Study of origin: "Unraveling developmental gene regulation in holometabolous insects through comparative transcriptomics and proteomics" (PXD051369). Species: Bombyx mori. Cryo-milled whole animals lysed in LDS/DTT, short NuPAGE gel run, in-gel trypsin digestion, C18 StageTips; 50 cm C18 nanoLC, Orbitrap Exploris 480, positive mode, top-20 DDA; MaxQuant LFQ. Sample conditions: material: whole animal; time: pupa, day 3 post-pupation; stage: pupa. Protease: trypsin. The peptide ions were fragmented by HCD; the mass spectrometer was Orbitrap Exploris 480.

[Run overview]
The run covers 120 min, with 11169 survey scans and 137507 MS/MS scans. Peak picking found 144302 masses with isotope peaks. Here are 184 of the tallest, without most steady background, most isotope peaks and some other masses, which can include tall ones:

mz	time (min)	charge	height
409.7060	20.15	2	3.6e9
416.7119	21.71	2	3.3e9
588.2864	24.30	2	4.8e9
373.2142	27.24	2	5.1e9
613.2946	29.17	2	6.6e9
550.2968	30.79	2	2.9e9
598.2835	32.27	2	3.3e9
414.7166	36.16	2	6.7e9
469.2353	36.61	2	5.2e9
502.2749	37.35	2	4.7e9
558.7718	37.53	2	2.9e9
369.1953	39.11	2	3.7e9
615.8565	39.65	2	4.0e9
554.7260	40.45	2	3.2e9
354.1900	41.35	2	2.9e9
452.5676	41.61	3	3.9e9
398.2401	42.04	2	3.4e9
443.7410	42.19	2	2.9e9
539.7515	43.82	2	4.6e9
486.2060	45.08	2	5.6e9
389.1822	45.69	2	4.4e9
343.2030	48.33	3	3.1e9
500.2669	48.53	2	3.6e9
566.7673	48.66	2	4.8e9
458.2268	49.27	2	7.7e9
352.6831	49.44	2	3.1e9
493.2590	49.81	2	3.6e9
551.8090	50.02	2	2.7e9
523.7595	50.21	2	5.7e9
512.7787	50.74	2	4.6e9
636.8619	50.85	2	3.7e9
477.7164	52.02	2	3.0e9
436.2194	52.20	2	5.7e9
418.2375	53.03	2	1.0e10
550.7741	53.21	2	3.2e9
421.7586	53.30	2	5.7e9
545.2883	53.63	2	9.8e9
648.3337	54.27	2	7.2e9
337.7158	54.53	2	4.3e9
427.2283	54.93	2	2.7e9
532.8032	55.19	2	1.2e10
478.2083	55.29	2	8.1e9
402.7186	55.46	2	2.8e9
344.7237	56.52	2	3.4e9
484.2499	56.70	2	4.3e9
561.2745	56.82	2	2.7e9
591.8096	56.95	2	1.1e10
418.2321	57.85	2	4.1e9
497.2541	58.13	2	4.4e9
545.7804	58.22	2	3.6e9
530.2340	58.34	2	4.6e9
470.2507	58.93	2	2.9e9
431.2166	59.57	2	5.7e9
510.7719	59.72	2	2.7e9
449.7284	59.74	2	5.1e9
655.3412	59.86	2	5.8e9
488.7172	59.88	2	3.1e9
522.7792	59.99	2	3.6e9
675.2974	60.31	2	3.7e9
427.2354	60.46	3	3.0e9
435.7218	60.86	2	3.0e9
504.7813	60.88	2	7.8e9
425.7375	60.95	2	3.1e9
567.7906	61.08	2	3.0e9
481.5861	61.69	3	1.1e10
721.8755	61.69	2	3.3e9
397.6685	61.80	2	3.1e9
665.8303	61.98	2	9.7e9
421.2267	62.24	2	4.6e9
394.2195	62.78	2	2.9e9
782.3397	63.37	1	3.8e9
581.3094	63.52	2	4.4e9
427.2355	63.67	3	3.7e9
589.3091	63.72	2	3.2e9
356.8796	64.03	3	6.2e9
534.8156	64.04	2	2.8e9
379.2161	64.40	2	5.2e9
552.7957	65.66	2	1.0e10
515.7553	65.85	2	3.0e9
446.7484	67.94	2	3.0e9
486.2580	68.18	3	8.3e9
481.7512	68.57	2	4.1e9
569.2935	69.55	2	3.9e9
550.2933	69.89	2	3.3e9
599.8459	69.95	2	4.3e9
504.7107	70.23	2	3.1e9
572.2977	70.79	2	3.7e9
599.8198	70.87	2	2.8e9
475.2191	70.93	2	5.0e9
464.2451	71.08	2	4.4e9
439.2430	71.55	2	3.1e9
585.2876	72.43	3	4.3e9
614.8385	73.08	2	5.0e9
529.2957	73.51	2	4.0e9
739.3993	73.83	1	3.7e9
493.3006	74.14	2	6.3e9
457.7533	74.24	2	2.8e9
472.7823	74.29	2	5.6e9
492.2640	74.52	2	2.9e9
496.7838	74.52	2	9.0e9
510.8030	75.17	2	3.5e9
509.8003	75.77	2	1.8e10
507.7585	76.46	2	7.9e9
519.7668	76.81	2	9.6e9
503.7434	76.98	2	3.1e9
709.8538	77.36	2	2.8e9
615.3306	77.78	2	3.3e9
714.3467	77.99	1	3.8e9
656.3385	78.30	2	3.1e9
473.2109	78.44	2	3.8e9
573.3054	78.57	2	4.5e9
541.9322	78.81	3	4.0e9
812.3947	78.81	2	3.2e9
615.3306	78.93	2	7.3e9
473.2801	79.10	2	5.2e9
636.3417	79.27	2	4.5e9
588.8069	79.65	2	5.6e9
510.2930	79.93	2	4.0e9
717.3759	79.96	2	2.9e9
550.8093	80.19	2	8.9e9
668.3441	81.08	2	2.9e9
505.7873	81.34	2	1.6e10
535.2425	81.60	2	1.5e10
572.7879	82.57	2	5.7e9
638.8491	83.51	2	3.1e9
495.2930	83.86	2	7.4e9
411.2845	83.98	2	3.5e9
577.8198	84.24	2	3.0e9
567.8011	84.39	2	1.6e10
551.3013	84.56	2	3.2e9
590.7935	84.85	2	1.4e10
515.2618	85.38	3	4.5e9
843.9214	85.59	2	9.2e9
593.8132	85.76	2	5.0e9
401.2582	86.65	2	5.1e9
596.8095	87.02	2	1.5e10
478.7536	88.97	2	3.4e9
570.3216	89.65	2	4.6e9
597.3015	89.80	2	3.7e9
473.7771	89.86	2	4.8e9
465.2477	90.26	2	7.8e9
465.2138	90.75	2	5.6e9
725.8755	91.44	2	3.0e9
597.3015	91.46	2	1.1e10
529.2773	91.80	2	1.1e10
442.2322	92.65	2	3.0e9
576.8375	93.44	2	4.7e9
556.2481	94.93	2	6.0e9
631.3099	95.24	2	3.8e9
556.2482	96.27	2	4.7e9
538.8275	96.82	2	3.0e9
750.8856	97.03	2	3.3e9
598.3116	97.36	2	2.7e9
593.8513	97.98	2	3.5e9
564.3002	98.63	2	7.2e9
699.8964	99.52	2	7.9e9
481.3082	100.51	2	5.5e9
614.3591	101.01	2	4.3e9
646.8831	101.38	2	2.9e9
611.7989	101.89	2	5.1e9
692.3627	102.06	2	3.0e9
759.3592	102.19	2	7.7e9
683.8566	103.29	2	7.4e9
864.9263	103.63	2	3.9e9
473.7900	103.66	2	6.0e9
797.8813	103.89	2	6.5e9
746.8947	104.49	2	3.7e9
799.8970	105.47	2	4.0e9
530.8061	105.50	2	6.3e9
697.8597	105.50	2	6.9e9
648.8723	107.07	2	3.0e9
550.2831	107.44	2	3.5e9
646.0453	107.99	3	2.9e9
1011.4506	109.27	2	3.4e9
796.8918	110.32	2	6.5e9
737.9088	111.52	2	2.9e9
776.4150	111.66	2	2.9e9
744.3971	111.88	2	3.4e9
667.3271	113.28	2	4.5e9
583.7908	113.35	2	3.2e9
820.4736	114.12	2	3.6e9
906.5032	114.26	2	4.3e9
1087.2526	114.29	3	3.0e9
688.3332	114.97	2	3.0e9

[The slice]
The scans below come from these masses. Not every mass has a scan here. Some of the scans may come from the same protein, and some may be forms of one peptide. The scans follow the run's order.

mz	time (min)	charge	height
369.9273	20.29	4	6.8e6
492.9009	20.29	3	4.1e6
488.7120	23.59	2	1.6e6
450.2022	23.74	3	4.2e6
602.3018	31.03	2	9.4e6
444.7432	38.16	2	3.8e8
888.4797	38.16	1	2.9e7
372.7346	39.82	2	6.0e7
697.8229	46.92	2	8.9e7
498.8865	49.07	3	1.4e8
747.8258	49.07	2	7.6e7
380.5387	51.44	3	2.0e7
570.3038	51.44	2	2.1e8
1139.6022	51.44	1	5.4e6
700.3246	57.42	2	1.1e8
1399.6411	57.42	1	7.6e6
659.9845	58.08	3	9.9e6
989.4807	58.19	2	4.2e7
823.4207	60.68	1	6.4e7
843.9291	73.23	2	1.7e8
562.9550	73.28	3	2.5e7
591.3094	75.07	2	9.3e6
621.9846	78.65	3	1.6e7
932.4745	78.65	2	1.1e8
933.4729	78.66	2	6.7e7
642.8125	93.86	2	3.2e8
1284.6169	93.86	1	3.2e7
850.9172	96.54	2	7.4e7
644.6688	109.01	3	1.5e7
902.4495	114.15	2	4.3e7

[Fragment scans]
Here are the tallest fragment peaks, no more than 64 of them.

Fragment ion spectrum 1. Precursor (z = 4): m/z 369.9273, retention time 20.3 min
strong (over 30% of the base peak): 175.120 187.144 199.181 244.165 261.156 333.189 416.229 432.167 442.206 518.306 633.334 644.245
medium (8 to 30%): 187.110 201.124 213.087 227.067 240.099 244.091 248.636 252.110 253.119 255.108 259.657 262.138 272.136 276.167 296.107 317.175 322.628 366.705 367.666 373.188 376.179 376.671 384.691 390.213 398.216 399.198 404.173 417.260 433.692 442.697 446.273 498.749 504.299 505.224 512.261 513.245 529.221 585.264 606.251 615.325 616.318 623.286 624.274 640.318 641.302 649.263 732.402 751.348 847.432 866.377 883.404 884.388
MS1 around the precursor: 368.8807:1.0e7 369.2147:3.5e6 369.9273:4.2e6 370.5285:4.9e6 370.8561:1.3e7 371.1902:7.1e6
Proposed peptide: TDRC(cam)PDVDTNRK (confidence 99%)
What each peak is:
m/z 259.657: y4(2+)
m/z 317.175: y5(2+)
m/z 366.705: y6(2+)
m/z 373.188: b3
m/z 417.260: y3
m/z 518.306: y4
m/z 615.325: y5-H2O
m/z 616.318: y5-NH3
m/z 633.334: y5
m/z 732.402: y6
m/z 847.432: y7
Apparently also in the isolation window: LIDQQNHNK (3+, m/z 370.53): y2 261.156, y3 398.216, y4 512.261, y5 640.318, y7 883.404

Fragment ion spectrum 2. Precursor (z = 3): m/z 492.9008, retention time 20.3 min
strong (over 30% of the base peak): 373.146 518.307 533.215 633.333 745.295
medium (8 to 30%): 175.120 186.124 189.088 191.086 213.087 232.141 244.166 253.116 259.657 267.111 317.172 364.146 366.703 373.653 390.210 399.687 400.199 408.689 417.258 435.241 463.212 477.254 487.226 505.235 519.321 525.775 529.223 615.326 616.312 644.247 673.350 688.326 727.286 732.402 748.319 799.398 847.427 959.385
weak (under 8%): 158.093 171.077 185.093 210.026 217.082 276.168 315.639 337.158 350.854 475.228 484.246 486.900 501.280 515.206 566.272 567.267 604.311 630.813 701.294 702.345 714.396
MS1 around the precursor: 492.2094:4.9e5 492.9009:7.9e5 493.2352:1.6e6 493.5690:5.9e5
The same neutral mass as scan 1, in a different charge state and at about the same time. Shared peaks include scan 1's y3, y4, y4(2+), y5, y5(2+), y6, y6(2+) and y7.
Proposed peptide: TDRC(cam)PDVDTNRK (confidence 99%)
What each peak is:
m/z 185.093: int(PD-CO)
m/z 189.088: a2
m/z 213.087: int(PD)
m/z 217.082: b2
m/z 259.657: y4(2+)
m/z 267.111: b4(2+)
m/z 315.639: b5(2+)
m/z 317.172: y5(2+)
m/z 364.146: b6-H2O(2+)
m/z 366.703: y6(2+)
m/z 373.146: b6(2+)
m/z 417.258: y3
m/z 486.900: p-H2O(3+)
m/z 487.226: p-NH3(3+)
m/z 501.280: y4-NH3
m/z 515.206: b4-H2O
m/z 518.307: y4
m/z 529.223: int(DRC(cam)P)
m/z 533.215: b4
m/z 615.326: y5-H2O
m/z 616.312: y5-NH3
m/z 630.813: y10(2+)
m/z 633.333: y5
m/z 688.326: y11(2+)
m/z 714.396: y6-H2O
m/z 727.286: b6-H2O
m/z 732.402: y6
m/z 745.295: b6
m/z 847.427: y7
m/z 959.385: b8

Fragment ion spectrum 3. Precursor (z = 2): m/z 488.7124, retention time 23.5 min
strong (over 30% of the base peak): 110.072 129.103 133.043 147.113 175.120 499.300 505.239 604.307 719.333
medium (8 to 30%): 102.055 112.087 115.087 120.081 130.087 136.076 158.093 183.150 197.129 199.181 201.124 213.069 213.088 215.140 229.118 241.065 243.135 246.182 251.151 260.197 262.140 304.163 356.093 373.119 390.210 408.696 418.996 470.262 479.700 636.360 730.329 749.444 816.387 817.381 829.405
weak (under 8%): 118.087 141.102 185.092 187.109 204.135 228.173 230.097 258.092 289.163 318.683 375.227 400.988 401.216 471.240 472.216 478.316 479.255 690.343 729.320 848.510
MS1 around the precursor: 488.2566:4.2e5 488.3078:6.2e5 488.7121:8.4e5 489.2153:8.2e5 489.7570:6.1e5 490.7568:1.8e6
Proposed peptide: C(cam)PDVDTNR (confidence 99%)
What each peak is:
m/z 112.087: Imm-R-NH3
m/z 133.043: a1
m/z 158.093: y1-NH3
m/z 175.120: y1
m/z 230.097: a2
m/z 258.092: b2
m/z 289.163: y2
m/z 373.119: b3
m/z 390.210: y3
m/z 408.696: y7(2+)
m/z 505.239: y4
m/z 604.307: y5
m/z 719.333: y6
m/z 816.387: y7

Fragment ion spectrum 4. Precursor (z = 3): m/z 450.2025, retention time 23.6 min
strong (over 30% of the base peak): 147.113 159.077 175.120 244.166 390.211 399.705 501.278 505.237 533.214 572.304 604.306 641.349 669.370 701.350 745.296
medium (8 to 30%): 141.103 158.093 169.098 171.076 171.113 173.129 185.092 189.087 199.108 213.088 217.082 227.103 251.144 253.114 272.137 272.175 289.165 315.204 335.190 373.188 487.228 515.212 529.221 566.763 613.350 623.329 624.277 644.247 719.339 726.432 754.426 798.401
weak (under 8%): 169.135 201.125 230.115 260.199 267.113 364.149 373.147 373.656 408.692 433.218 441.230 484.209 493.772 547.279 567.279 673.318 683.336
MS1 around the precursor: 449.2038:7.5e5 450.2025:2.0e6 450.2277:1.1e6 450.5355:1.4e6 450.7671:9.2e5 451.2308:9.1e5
Relative to scan 1, the neutral mass is about 128.09 Da lighter. The peaks in common include that scan's b3. Shifted by that mass: that scan's y3 to 289.165 (y2 here), y4 to 390.211 (y3 here), y5 to 505.237 (y4 here), y6 to 604.306 (y5 here), y7 to 719.339 (y6 here).
Proposed peptide: TDRC(cam)PDVDTNR (confidence 99%)
What each peak is:
m/z 158.093: y1-NH3
m/z 175.120: y1
m/z 189.087: a2
m/z 217.082: b2
m/z 267.113: b4(2+)
m/z 272.137: y2-NH3
m/z 289.165: y2
m/z 364.149: b6-H2O(2+)
m/z 373.147: b6(2+)
m/z 373.188: b3
m/z 390.211: y3
m/z 408.692: y7(2+)
m/z 487.228: y4-H2O
m/z 505.237: y4
m/z 515.212: b4-H2O
m/z 529.221: int(DRC(cam)P)
m/z 533.214: b4
m/z 566.763: y9(2+)
m/z 604.306: y5
m/z 624.277: y10(2+)
m/z 719.339: y6
m/z 745.296: b6
Apparently also in the isolation window: TPEAADAPK (2+, m/z 450.23): y1 147.113, b2 199.108, y2 244.166, y3 315.204, y6 572.304, y7 701.350, y8 798.401

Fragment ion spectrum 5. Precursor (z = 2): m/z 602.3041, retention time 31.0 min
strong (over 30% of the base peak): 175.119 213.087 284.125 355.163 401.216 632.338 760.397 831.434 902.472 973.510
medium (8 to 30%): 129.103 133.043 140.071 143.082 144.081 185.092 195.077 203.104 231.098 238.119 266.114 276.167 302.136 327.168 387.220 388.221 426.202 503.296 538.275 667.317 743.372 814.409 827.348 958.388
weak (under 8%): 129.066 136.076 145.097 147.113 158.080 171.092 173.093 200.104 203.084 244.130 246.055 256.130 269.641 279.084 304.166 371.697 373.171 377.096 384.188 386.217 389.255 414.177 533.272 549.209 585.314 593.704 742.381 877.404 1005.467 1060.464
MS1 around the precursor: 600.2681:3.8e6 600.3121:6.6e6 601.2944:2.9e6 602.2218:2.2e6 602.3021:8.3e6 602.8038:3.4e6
Proposed peptide: ETAAAQENITR (confidence 99%)
What each peak is:
m/z 143.082: int(AA)
m/z 145.097: int(TA-CO)
m/z 173.093: int(TA)
m/z 175.119: y1
m/z 200.104: int(AQ)
m/z 203.104: a2
m/z 213.087: b2-H2O
m/z 231.098: b2
m/z 244.130: int(TAA)
m/z 276.167: y2
m/z 284.125: b3-H2O
m/z 302.136: b3
m/z 355.163: b4-H2O
m/z 371.697: y6-H2O(2+)
m/z 373.171: b4
m/z 389.255: y3
m/z 426.202: b5-H2O
m/z 503.296: y4
m/z 632.338: y5
m/z 742.381: y6-H2O
m/z 743.372: y6-NH3
m/z 760.397: y6
m/z 814.409: y7-NH3
m/z 831.434: y7
m/z 902.472: y8
m/z 973.510: y9

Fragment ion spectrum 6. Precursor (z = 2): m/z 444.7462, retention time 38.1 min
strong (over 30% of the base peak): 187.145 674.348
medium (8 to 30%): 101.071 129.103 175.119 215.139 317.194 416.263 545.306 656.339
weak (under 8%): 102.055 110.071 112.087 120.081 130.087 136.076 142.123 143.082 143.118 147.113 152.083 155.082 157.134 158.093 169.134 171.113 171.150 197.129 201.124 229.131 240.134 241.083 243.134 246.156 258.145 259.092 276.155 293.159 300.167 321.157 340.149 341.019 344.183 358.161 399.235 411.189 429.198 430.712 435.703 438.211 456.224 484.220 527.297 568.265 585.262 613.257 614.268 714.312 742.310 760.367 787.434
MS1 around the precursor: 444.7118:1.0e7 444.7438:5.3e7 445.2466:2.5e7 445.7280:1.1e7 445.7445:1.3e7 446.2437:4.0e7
Proposed peptide: TLEEVAAR (confidence 90%)
What each peak is:
m/z 102.055: Imm-E
m/z 112.087: Imm-R-NH3
m/z 143.082: int(AA)
m/z 143.118: int(VA-CO)
m/z 158.093: y1-NH3
m/z 171.113: int(VA)
m/z 175.119: y1
m/z 187.145: a2
m/z 197.129: b2-H2O
m/z 215.139: b2
m/z 229.131: y2-NH3
m/z 241.083: int(EE-H2O)
m/z 243.134: int(LE)
m/z 246.156: y2
m/z 259.092: int(EE)
m/z 300.167: y3-NH3
m/z 317.194: y3
m/z 340.149: int(EEV-H2O)
m/z 344.183: b3
m/z 358.161: int(EEV)
m/z 399.235: y4-NH3
m/z 416.263: y4
m/z 429.198: int(EEVA)
m/z 527.297: y5-H2O
m/z 545.306: y5
m/z 656.339: y6-H2O
m/z 674.348: y6
m/z 787.434: y7

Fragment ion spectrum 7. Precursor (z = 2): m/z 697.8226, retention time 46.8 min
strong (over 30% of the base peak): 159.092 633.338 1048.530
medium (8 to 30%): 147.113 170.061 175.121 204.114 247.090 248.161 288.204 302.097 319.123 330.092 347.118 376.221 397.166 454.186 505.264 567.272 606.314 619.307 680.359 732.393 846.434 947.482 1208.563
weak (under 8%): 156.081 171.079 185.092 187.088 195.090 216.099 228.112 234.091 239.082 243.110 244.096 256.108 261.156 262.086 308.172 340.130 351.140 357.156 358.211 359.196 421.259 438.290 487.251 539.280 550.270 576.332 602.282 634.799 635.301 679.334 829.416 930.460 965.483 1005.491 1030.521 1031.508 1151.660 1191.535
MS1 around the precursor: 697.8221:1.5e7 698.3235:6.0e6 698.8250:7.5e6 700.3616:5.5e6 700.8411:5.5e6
Proposed peptide: WC(cam)TTNLNEQTK (confidence 99%)
What each peak is:
m/z 147.113: y1
m/z 159.092: Imm-W
m/z 216.099: int(TN)
m/z 234.091: int(C(cam)T-CO)
m/z 244.096: int(NE)
m/z 248.161: y2
m/z 262.086: int(C(cam)T)
m/z 319.123: a2
m/z 347.118: b2
m/z 358.211: y3-H2O
m/z 359.196: y3-NH3
m/z 376.221: y3
m/z 487.251: y4-H2O
m/z 505.264: y4
m/z 602.282: y5-NH3
m/z 619.307: y5
m/z 732.393: y6
m/z 829.416: y7-NH3
m/z 846.434: y7
m/z 930.460: y8-NH3
m/z 947.482: y8
m/z 1030.521: y9-H2O
m/z 1031.508: y9-NH3
m/z 1048.530: y9
m/z 1191.535: y10-NH3
m/z 1208.563: y10

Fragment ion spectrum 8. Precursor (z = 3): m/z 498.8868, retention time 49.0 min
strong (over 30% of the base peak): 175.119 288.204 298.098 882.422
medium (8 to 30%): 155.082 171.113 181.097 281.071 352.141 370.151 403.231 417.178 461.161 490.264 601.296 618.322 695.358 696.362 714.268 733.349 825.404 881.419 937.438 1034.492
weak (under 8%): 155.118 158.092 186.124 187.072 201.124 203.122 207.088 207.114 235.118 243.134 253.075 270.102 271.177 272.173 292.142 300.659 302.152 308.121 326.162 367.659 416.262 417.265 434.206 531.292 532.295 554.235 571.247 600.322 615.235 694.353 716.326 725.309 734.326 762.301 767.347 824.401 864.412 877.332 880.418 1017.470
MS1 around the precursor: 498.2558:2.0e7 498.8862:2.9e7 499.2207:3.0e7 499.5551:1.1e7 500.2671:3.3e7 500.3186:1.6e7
Proposed peptide: YC(cam)HPGFDQSDLR (confidence 99%)
What each peak is:
m/z 155.082: int(PG)
m/z 158.092: y1-NH3
m/z 175.119: y1
m/z 235.118: int(HP)
m/z 270.102: int(C(cam)H-CO)
m/z 271.177: y2-NH3
m/z 288.204: y2
m/z 292.142: int(HPG)
m/z 298.098: int(C(cam)H)
m/z 300.659: y5-H2O(2+)
m/z 302.152: int(PGF)
m/z 308.121: b5(2+)
m/z 403.231: y3
m/z 417.178: int(PGFD)
m/z 461.161: b3
m/z 490.264: y4
m/z 601.296: y5-NH3
m/z 615.235: b5
m/z 618.322: y5
m/z 716.326: y6-NH3
m/z 733.349: y6
m/z 762.301: b6
m/z 877.332: b7
m/z 880.418: y7
m/z 937.438: y8
m/z 1017.470: y9-NH3
m/z 1034.492: y9

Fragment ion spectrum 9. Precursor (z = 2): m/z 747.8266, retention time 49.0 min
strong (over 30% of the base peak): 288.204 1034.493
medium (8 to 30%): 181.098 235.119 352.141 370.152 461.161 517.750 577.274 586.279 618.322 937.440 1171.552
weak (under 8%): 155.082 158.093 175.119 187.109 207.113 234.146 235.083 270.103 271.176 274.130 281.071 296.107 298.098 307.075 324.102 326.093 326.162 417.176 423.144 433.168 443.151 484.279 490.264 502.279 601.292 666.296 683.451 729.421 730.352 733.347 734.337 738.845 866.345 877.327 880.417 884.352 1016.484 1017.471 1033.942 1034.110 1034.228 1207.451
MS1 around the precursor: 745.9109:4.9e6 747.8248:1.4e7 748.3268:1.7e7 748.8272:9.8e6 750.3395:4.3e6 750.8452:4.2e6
Same neutral mass as scan 8, in a different charge state and at about the same time. The peaks in common include that scan's y1, y2, y4, y5, y6, y7, y8 and y9.
Proposed peptide: YC(cam)HPGFDQSDLR (confidence 99%)
What each peak is:
m/z 155.082: int(PG)
m/z 158.093: y1-NH3
m/z 175.119: y1
m/z 235.119: int(HP)
m/z 270.103: int(C(cam)H-CO)
m/z 271.176: y2-NH3
m/z 288.204: y2
m/z 296.107: a2
m/z 298.098: int(C(cam)H)
m/z 324.102: b2
m/z 417.176: int(PGFD)
m/z 433.168: a3
m/z 443.151: b3-H2O
m/z 461.161: b3
m/z 490.264: y4
m/z 517.750: y9(2+)
m/z 577.274: y10-H2O(2+)
m/z 586.279: y10(2+)
m/z 601.292: y5-NH3
m/z 618.322: y5
m/z 666.296: y11(2+)
m/z 733.347: y6
m/z 877.327: b7
m/z 880.417: y7
m/z 937.440: y8
m/z 1016.484: y9-H2O
m/z 1017.471: y9-NH3
m/z 1034.493: y9
m/z 1171.552: y10
m/z 1207.451: b10

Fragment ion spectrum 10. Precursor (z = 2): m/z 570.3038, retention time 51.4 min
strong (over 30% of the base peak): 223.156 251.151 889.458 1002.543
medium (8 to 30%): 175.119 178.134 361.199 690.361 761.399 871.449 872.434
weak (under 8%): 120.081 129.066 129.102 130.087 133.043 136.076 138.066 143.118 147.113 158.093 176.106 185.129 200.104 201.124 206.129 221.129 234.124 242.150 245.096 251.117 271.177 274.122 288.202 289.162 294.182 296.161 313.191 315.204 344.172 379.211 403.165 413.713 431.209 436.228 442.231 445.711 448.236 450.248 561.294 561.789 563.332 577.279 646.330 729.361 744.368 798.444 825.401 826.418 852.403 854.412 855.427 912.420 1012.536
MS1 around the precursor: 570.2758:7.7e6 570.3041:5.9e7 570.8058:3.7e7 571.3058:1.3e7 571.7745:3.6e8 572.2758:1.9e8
Proposed peptide: HIQALEC(cam)LR (confidence 99%)
What each peak is:
m/z 133.043: Imm-C(cam)
m/z 158.093: y1-NH3
m/z 175.119: y1
m/z 185.129: int(AL)
m/z 200.104: int(QA)
m/z 223.156: a2
m/z 242.150: int(IQ)
m/z 251.151: b2
m/z 271.177: y2-NH3
m/z 274.122: int(C(cam)L)
m/z 288.202: y2
m/z 361.199: b3-H2O
m/z 379.211: b3
m/z 403.165: int(LEC(cam))
m/z 431.209: y3-NH3
m/z 436.228: y7-H2O(2+)
m/z 442.231: int(QALE)
m/z 448.236: y3
m/z 450.248: b4
m/z 561.294: p-H2O(2+)
m/z 561.789: p-NH3(2+)
m/z 563.332: b5
m/z 577.279: y4
m/z 690.361: y5
m/z 744.368: y6-NH3
m/z 761.399: y6
m/z 852.403: b7
m/z 871.449: y7-H2O
m/z 872.434: y7-NH3
m/z 889.458: y7
m/z 1002.543: y8

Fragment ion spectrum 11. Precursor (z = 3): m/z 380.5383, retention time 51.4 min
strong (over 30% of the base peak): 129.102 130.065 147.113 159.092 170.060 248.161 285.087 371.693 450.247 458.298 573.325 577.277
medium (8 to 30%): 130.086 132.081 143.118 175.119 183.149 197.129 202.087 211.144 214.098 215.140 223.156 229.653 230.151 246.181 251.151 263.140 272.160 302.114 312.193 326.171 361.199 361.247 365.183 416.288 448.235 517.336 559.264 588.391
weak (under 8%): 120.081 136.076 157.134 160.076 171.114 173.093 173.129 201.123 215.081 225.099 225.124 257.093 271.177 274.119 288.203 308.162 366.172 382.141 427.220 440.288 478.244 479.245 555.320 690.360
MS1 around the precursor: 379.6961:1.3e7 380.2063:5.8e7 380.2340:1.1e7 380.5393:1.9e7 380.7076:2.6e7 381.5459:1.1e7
Same neutral mass as scan 10, at another charge and at about the same time. Shared peaks include scan 10's b2, b4, y1, y2, y3, y4 and y5.
Proposed peptide: HIQALEC(cam)LR (confidence 90%)
What each peak is:
m/z 175.119: y1
m/z 223.156: a2
m/z 251.151: b2
m/z 271.177: y2-NH3
m/z 288.203: y2
m/z 361.199: b3-H2O
m/z 448.235: y3
m/z 450.247: b4
m/z 559.264: y4-H2O
m/z 577.277: y4
m/z 690.360: y5

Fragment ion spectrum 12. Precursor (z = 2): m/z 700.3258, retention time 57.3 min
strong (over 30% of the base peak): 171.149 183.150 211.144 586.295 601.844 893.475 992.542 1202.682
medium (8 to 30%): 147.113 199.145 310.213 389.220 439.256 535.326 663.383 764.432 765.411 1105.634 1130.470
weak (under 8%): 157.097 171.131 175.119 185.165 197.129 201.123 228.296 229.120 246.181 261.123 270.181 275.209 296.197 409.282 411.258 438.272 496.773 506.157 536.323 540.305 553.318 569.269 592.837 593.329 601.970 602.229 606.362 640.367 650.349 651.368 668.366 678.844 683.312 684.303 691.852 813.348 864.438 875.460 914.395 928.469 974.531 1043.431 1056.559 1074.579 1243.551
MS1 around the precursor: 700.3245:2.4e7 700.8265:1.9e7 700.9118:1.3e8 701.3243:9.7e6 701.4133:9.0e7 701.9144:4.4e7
Proposed peptide: GVISETEC(cam)DYVK (confidence 90%)
What each peak is:
m/z 147.113: y1
m/z 157.097: b2
m/z 246.181: y2
m/z 270.181: b3
m/z 684.303: y5
m/z 813.348: y6
m/z 914.395: y7
m/z 1043.431: y8
m/z 1130.470: y9
m/z 1243.551: y10
Apparently also in the isolation window: VVPIVETGAPYKK (2+, m/z 700.91): b2 199.145, y2 275.209, b3 296.197, b4 409.282, y3 438.272, y4 535.326, y5 606.362, y6 663.383, y7 764.432, y8 893.475, y9 992.542, y11 1202.682

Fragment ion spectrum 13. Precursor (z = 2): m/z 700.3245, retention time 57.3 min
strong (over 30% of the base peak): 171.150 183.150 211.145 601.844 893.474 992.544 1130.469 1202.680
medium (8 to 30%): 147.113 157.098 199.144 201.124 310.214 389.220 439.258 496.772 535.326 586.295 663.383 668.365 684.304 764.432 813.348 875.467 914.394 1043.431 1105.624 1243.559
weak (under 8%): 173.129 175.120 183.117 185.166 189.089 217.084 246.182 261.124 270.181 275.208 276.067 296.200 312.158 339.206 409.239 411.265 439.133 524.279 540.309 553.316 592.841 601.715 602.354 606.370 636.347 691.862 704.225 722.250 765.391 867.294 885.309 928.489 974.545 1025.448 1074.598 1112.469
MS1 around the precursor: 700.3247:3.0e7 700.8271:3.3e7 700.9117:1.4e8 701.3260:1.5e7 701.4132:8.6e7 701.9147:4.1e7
Same precursor as scan 12 and at about the same time. Shared peaks include that scan's y1, y2, y5, y6, y7, y8, y9 and y10.
Proposed peptide: GVISETEC(cam)DYVK (confidence 99%)
What each peak is:
m/z 147.113: y1
m/z 157.098: b2
m/z 246.182: y2
m/z 270.181: b3
m/z 339.206: b4-H2O
m/z 524.279: y4
m/z 684.304: y5
m/z 813.348: y6
m/z 914.394: y7
m/z 1043.431: y8
m/z 1112.469: y9-H2O
m/z 1130.469: y9
m/z 1243.559: y10
Apparently also in the isolation window: VVPIVETGAPYKK (2+, m/z 700.91): b2 199.144, y2 275.208, b3 296.200, y4 535.326, y6 663.383, y7 764.432, y8 893.474, y9 992.544, y10 1105.624, y11 1202.680

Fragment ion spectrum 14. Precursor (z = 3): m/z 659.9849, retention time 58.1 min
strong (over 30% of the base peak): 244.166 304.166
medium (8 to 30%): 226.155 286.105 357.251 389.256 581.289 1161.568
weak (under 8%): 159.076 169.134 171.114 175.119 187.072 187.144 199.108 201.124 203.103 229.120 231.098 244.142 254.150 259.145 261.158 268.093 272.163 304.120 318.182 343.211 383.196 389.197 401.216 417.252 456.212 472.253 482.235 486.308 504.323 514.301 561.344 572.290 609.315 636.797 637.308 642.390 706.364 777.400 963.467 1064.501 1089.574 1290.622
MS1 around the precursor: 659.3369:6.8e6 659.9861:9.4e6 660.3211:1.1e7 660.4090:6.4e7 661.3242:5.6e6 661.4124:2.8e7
Proposed peptide: DSTIGLTEPTGEAPHEPAR (confidence 90%)
What each peak is:
m/z 175.119: y1
m/z 254.150: int(TIG-H2O)
m/z 272.163: int(TIG)
m/z 286.105: b3-H2O
m/z 343.211: y3
m/z 456.212: b5-H2O
m/z 472.253: y4
m/z 482.235: y9(2+)
m/z 572.290: y11-H2O(2+)
m/z 581.289: y11(2+)
m/z 609.315: y5
m/z 636.797: y12-H2O(2+)
m/z 706.364: y6
m/z 777.400: y7
m/z 963.467: y9
m/z 1064.501: y10
m/z 1161.568: y11
m/z 1290.622: y12

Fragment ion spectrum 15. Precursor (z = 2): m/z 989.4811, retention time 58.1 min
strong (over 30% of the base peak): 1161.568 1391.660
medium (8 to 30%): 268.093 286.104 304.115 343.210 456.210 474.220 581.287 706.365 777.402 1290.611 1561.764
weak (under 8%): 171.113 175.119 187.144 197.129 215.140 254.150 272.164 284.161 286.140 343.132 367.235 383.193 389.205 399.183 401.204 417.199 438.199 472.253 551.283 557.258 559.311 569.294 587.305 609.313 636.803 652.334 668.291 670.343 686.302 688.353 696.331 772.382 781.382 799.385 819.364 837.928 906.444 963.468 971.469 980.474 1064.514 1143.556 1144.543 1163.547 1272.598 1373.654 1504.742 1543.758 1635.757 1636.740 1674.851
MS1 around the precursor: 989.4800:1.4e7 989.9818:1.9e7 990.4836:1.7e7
The same neutral mass as scan 14, at another charge and at about the same time. Shared peaks include scan 14's y5, y6, y7, y9, y10, y11, y11(2+) and y12.
Proposed peptide: DSTIGLTEPTGEAPHEPAR (confidence 99%)
What each peak is:
m/z 171.113: int(IG)
m/z 175.119: y1
m/z 187.144: int(TI-CO)
m/z 197.129: int(TI-H2O)
m/z 215.140: int(TI)
m/z 254.150: int(TIG-H2O)
m/z 272.164: int(TIG)
m/z 286.104: b3-H2O
m/z 304.115: b3
m/z 343.210: y3
m/z 389.205: a4
m/z 401.204: int(GLTE)
m/z 417.199: b4
m/z 456.210: b5-H2O
m/z 472.253: y4
m/z 474.220: b5
m/z 559.311: a6
m/z 569.294: b6-H2O
m/z 581.287: y11(2+)
m/z 587.305: b6
m/z 609.313: y5
m/z 636.803: y12-H2O(2+)
m/z 670.343: b7-H2O
m/z 688.353: b7
m/z 696.331: y13(2+)
m/z 706.365: y6
m/z 772.382: y15-H2O(2+)
m/z 777.402: y7
m/z 781.382: y15(2+)
m/z 799.385: b8-H2O
m/z 837.928: y16(2+)
m/z 906.444: y8
m/z 963.468: y9
m/z 980.474: p-H2O(2+)
m/z 1064.514: y10
m/z 1143.556: y11-H2O
m/z 1144.543: y11-NH3
m/z 1161.568: y11
m/z 1272.598: b13
m/z 1290.611: y12
m/z 1373.654: y13-H2O
m/z 1391.660: y13
m/z 1504.742: y14
m/z 1543.758: y15-H2O
m/z 1561.764: y15
m/z 1635.757: b16
m/z 1674.851: y16

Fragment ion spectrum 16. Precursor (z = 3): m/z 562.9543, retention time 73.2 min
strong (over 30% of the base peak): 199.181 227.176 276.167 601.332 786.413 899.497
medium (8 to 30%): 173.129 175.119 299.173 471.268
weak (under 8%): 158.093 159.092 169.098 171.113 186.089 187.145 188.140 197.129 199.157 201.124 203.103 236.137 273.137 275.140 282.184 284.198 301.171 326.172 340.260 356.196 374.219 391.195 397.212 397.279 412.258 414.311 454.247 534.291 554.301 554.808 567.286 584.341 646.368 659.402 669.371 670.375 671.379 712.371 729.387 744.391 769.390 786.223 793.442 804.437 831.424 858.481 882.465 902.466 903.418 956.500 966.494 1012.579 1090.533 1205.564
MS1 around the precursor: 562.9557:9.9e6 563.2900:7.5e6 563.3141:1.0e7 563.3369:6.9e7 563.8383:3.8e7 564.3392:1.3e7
Proposed peptide: SIPAIDSTASC(cam)LPAQR (confidence 90%)
What each peak is:
m/z 158.093: y1-NH3
m/z 173.129: a2
m/z 175.119: y1
m/z 201.124: b2
m/z 236.137: y4(2+)
m/z 374.219: y3
m/z 454.247: y4-NH3
m/z 471.268: y4
m/z 744.391: y6
m/z 831.424: y7
m/z 902.466: y8
m/z 1090.533: y10
m/z 1205.564: y11
Apparently also in the isolation window: IILGQPLDTR (2+, m/z 563.34): b2 227.176, y2 276.167, b3 340.260, y3 391.195, b4 397.279, y5 601.332, y6 729.387, y7 786.413, y8 899.497, y9 1012.579

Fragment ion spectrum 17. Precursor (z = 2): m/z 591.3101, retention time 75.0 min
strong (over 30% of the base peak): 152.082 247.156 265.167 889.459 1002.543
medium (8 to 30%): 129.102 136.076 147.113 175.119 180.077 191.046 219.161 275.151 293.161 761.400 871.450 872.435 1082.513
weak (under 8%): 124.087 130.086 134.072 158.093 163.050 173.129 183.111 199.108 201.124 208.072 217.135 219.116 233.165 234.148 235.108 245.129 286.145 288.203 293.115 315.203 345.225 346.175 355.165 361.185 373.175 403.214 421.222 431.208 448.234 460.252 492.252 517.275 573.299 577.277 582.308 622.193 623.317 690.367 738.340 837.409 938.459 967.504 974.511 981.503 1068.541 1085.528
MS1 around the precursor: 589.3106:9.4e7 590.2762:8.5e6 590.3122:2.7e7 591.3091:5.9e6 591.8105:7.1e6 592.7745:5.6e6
Relative to scan 11, the neutral mass is about 42.01 Da heavier. Shared peaks include that scan's y1, y2, y3, y4 and y5. Shifted by that mass: scan 11's b2 to 293.161.
Proposed peptide: (ac)-HIQALEC(cam)LR (confidence 85%) or something else (confidence 15%)
What each peak is:
m/z 152.082: a1
m/z 158.093: y1-NH3
m/z 175.119: y1
m/z 180.077: b1
m/z 265.167: a2
m/z 275.151: b2-H2O
m/z 288.203: y2
m/z 293.161: b2
m/z 403.214: b3-H2O
m/z 421.222: b3
m/z 431.208: y3-NH3
m/z 448.234: y3
m/z 577.277: y4
m/z 582.308: p-H2O(2+)
m/z 690.367: y5
m/z 761.400: y6
m/z 871.450: y7-H2O
m/z 872.435: y7-NH3
m/z 889.459: y7
m/z 1002.543: y8

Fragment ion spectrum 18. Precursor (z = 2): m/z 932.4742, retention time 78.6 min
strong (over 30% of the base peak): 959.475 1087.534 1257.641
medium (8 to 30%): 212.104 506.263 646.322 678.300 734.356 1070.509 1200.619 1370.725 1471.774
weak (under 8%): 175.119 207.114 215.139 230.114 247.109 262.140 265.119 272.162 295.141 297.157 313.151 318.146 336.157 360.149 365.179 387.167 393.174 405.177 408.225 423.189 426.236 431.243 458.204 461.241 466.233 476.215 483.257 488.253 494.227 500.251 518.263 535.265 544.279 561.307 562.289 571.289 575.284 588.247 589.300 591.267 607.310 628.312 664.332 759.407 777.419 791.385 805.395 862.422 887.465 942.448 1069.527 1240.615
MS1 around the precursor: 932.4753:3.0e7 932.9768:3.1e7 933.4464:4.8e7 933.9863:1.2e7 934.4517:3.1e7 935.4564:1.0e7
Proposed peptide: ASAYTLGIQPAISC(cam)QQR (confidence 99%)
What each peak is:
m/z 175.119: y1
m/z 212.104: b3-H2O
m/z 215.139: int(TL)
m/z 230.114: b3
m/z 247.109: int(YT-H2O)
m/z 265.119: int(YT)
m/z 272.162: int(TLG)
m/z 297.157: int(QPA)
m/z 318.146: int(AYT-H2O)
m/z 336.157: int(AYT)
m/z 393.174: b4
m/z 423.189: int(SAYT)
m/z 466.233: a5
m/z 476.215: b5-H2O
m/z 494.227: b5
m/z 535.265: y9-H2O(2+)
m/z 589.300: b6-H2O
m/z 591.267: y4
m/z 607.310: b6
m/z 646.322: b7-H2O
m/z 664.332: b7
m/z 678.300: y5
m/z 759.407: b8-H2O
m/z 777.419: b8
m/z 791.385: y6
m/z 862.422: y7
m/z 887.465: b9-H2O
m/z 942.448: y8-NH3
m/z 959.475: y8
m/z 1069.527: y9-H2O
m/z 1070.509: y9-NH3
m/z 1087.534: y9
m/z 1200.619: y10
m/z 1240.615: y11-NH3
m/z 1257.641: y11
m/z 1370.725: y12
m/z 1471.774: y13

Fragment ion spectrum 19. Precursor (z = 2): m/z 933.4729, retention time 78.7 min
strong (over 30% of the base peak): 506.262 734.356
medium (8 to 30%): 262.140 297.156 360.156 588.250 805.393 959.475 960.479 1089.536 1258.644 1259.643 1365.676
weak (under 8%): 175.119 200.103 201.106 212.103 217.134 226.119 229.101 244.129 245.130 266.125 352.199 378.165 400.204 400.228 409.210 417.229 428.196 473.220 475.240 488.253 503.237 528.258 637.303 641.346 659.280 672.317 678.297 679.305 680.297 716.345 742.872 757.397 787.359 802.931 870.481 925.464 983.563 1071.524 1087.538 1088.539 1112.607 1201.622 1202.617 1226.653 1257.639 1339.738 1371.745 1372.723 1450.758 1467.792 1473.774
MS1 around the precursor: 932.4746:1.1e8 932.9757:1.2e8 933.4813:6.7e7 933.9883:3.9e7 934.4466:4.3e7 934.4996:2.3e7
Proposed peptide: ASAYTLGIQPAISC(cam)QQR as its M+2 isotope (confidence 45%) or GPAEPRPAPTERSGTWR as its M+1 isotope (confidence 10%) or something else (confidence 45%)
What each peak is (first sequence):
m/z 175.119: y1
m/z 212.103: b3-H2O
m/z 678.297: y5
m/z 679.305: y5 13C
m/z 959.475: y8
m/z 960.479: y8 13C
m/z 1087.538: y9
m/z 1088.539: y9 13C
m/z 1089.536: y9 13C2
m/z 1257.639: y11
m/z 1258.644: y11 13C
m/z 1259.643: y11 13C2

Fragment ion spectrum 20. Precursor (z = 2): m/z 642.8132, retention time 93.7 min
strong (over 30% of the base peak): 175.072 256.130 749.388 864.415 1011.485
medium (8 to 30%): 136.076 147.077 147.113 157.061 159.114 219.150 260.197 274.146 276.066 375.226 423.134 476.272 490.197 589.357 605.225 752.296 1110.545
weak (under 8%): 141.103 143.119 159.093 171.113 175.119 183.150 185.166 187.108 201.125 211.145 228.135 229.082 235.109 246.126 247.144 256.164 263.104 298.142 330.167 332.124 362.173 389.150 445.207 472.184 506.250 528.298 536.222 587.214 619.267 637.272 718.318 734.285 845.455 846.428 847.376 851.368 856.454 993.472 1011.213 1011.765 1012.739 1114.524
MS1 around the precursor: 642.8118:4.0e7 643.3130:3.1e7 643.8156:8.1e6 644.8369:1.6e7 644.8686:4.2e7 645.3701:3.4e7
Proposed peptide: SSVFDC(cam)LTDIK (confidence 99%)
What each peak is:
m/z 147.077: a2
m/z 147.113: y1
m/z 157.061: b2-H2O
m/z 159.114: int(SV-CO)
m/z 175.072: b2
m/z 187.108: int(SV)
m/z 219.150: int(VF-CO)
m/z 235.109: int(FD-CO)
m/z 247.144: int(VF)
m/z 256.130: b3-H2O
m/z 260.197: y2
m/z 263.104: int(FD)
m/z 276.066: int(DC(cam))
m/z 330.167: int(LTD)
m/z 362.173: int(VFD)
m/z 375.226: y3
m/z 389.150: int(DC(cam)L)
m/z 423.134: int(FDC(cam))
m/z 476.272: y4
m/z 490.197: int(DC(cam)LT)
m/z 506.250: y8(2+)
m/z 536.222: int(FDC(cam)L)
m/z 589.357: y5
m/z 749.388: y6
m/z 864.415: y7
m/z 993.472: y8-H2O
m/z 1011.485: y8
m/z 1110.545: y9

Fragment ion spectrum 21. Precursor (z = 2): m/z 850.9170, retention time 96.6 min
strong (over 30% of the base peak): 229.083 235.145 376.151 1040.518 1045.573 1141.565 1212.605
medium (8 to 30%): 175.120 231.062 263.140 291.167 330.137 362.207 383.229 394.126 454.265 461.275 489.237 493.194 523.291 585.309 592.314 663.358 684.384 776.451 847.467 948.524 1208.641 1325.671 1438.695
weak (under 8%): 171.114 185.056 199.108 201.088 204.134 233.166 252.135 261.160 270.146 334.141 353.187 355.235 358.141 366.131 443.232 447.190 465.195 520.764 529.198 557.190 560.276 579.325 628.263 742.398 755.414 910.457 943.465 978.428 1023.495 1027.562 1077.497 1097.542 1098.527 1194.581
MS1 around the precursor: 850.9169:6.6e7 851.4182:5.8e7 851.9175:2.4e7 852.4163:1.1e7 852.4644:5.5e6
Proposed peptide: (ac)-ADFIATPSNYGYIAR (confidence 85%) or something else (confidence 15%)
What each peak is:
m/z 171.114: int(TP-CO)
m/z 175.120: y1
m/z 199.108: int(TP)
m/z 201.088: a2
m/z 229.083: b2
m/z 233.166: int(FI-CO)
m/z 252.135: int(ATP-H2O)
m/z 261.160: int(FI)
m/z 270.146: int(ATP)
m/z 358.141: b3-H2O
m/z 376.151: b3
m/z 383.229: int(IATP)
m/z 489.237: b4
m/z 520.764: y9(2+)
m/z 560.276: b5
m/z 579.325: y5
m/z 663.358: y12(2+)
m/z 742.398: y6
m/z 943.465: y8
m/z 1023.495: y9-NH3
m/z 1040.518: y9
m/z 1141.565: y10
m/z 1194.581: y11-H2O
m/z 1212.605: y11

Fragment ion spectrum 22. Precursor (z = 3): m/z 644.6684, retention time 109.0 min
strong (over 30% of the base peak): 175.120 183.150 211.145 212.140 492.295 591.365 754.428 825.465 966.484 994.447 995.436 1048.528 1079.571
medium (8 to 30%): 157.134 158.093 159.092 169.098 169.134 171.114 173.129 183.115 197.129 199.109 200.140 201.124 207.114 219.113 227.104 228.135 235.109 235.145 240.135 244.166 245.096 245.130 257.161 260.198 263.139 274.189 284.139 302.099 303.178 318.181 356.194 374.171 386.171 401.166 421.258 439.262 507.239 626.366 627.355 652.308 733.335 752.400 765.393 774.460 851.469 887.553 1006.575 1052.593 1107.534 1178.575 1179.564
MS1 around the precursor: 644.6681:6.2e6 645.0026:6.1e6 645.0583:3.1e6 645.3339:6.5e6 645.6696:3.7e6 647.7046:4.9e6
Proposed peptide: KAC(cam)FPEFGGLAYVAFVR (confidence 99%)
What each peak is:
m/z 158.093: y1-NH3
m/z 171.114: int(GL)
m/z 175.120: y1
m/z 183.115: b2-NH3
m/z 199.109: int(PE-CO)
m/z 200.140: b2
m/z 207.114: int(AY-CO)
m/z 219.113: int(AF)
m/z 227.104: int(PE)
m/z 228.135: int(GGL)
m/z 235.109: int(AY)
m/z 235.145: int(YV-CO)
m/z 245.130: int(FP)
m/z 257.161: y2-NH3
m/z 263.139: int(YV)
m/z 274.189: y2
m/z 318.181: int(VAF)
m/z 374.171: int(FPE)
m/z 421.258: y3
m/z 492.295: y4
m/z 507.239: b4
m/z 591.365: y5
m/z 733.335: b6
m/z 754.428: y6
m/z 825.465: y7
m/z 994.447: b9
m/z 1052.593: y10
m/z 1107.534: b10
m/z 1178.575: b11

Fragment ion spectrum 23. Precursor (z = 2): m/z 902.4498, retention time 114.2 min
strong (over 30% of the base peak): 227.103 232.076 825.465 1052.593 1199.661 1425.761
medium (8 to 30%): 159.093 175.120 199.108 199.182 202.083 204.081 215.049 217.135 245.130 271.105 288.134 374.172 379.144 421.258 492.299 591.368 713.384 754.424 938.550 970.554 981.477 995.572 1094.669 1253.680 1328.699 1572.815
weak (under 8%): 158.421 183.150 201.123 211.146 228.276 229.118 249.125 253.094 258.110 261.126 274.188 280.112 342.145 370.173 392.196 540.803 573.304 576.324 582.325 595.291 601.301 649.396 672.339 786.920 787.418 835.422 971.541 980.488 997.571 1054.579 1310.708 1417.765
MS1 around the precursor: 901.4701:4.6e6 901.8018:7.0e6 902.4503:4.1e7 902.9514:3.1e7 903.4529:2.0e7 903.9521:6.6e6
Relative to scan 22, this peptide measures about 128.10 Da lighter. The peaks in common include that scan's y1, y2, y3, y4, y5, y6, y7 and y10. Shifted by that mass: scan 22's b4 to 379.144 (b3 here).
Proposed peptide: AC(cam)FPEFGGLAYVAFVR (confidence 99%)
What each peak is:
m/z 175.120: y1
m/z 199.108: int(PE-CO)
m/z 204.081: a2
m/z 217.135: int(FP-CO)
m/z 227.103: int(PE)
m/z 232.076: b2
m/z 245.130: int(FP)
m/z 274.188: y2
m/z 374.172: int(FPE)
m/z 379.144: b3
m/z 421.258: y3
m/z 492.299: y4
m/z 591.368: y5
m/z 601.301: int(PEFGGL)
m/z 713.384: y13(2+)
m/z 754.424: y6
m/z 786.920: y14(2+)
m/z 787.418: y14(2+) 13C
m/z 825.465: y7
m/z 938.550: y8
m/z 995.572: y9
m/z 1052.593: y10
m/z 1199.661: y11
m/z 1310.708: y12-H2O
m/z 1328.699: y12
m/z 1425.761: y13
m/z 1572.815: y14

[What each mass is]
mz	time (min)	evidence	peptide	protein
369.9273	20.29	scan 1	TDRC(cam)PDVDTNRK	Transferrin-like domain-containing protein (A0A8R2AJ17)
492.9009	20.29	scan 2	TDRC(cam)PDVDTNRK	Transferrin-like domain-containing protein (A0A8R2AJ17)
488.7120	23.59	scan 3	C(cam)PDVDTNR	Transferrin-like domain-containing protein (A0A8R2AJ17)
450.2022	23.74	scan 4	TDRC(cam)PDVDTNR	Transferrin-like domain-containing protein (A0A8R2AJ17)
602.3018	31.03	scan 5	ETAAAQENITR	Transferrin-like domain-containing protein (A0A8R2AJ17)
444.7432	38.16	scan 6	TLEEVAAR	Transferrin-like domain-containing protein (A0A8R2AJ17)
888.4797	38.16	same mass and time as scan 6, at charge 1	TLEEVAAR	Transferrin-like domain-containing protein (A0A8R2AJ17)
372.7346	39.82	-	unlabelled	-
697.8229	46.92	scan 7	WC(cam)TTNLNEQTK	Transferrin-like domain-containing protein (A0A8R2AJ17)
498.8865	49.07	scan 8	YC(cam)HPGFDQSDLR	Transferrin-like domain-containing protein (A0A8R2AJ17)
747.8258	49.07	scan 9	YC(cam)HPGFDQSDLR	Transferrin-like domain-containing protein (A0A8R2AJ17)
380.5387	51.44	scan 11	HIQALEC(cam)LR	Transferrin-like domain-containing protein (A0A8R2AJ17)
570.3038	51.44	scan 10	HIQALEC(cam)LR	Transferrin-like domain-containing protein (A0A8R2AJ17)
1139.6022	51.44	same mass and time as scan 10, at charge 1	HIQALEC(cam)LR	Transferrin-like domain-containing protein (A0A8R2AJ17)
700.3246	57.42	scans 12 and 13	GVISETEC(cam)DYVK	Transferrin-like domain-containing protein (A0A8R2AJ17)
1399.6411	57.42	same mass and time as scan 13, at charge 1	GVISETEC(cam)DYVK	Transferrin-like domain-containing protein (A0A8R2AJ17)
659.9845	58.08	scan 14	DSTIGLTEPTGEAPHEPAR	Transferrin-like domain-containing protein (A0A8R2AJ17)
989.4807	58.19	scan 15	DSTIGLTEPTGEAPHEPAR	Transferrin-like domain-containing protein (A0A8R2AJ17)
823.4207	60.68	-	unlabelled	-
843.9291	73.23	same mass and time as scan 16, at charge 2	SIPAIDSTASC(cam)LPAQR	Transferrin-like domain-containing protein (A0A8R2AJ17)
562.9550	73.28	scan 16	SIPAIDSTASC(cam)LPAQR	Transferrin-like domain-containing protein (A0A8R2AJ17)
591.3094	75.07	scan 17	(ac)-HIQALEC(cam)LR	Transferrin-like domain-containing protein (A0A8R2AJ17)
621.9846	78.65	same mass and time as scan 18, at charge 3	ASAYTLGIQPAISC(cam)QQR	Transferrin-like domain-containing protein (A0A8R2AJ17)
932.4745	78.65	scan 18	ASAYTLGIQPAISC(cam)QQR	Transferrin-like domain-containing protein (A0A8R2AJ17)
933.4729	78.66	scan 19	ASAYTLGIQPAISC(cam)QQR as its M+2 isotope (only a guess)	Transferrin-like domain-containing protein (A0A8R2AJ17), if the peptide is right
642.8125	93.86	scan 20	SSVFDC(cam)LTDIK	Transferrin-like domain-containing protein (A0A8R2AJ17)
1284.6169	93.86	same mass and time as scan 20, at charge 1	SSVFDC(cam)LTDIK	Transferrin-like domain-containing protein (A0A8R2AJ17)
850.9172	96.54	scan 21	(ac)-ADFIATPSNYGYIAR	Transferrin-like domain-containing protein (A0A8R2AJ17)
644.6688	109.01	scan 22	KAC(cam)FPEFGGLAYVAFVR	Transferrin-like domain-containing protein (A0A8R2AJ17)
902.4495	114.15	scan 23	AC(cam)FPEFGGLAYVAFVR	Transferrin-like domain-containing protein (A0A8R2AJ17)

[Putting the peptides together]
- Scans 1, 2, 3, 4, 5, 6, 7, 8, 9, 10, 11, 12, 13, 14, 15, 16, 17, 18, 20, 21, 22 and 23: 16 peptides of Transferrin-like domain-containing protein (A0A8R2AJ17). These scans cover residues 122-133, 141-160, 230-238, 368-394, 400-427, 431-445, 472-482, 490-506, 512-523 and 700-718 of its 763 residues. Scan 19 may belong here too.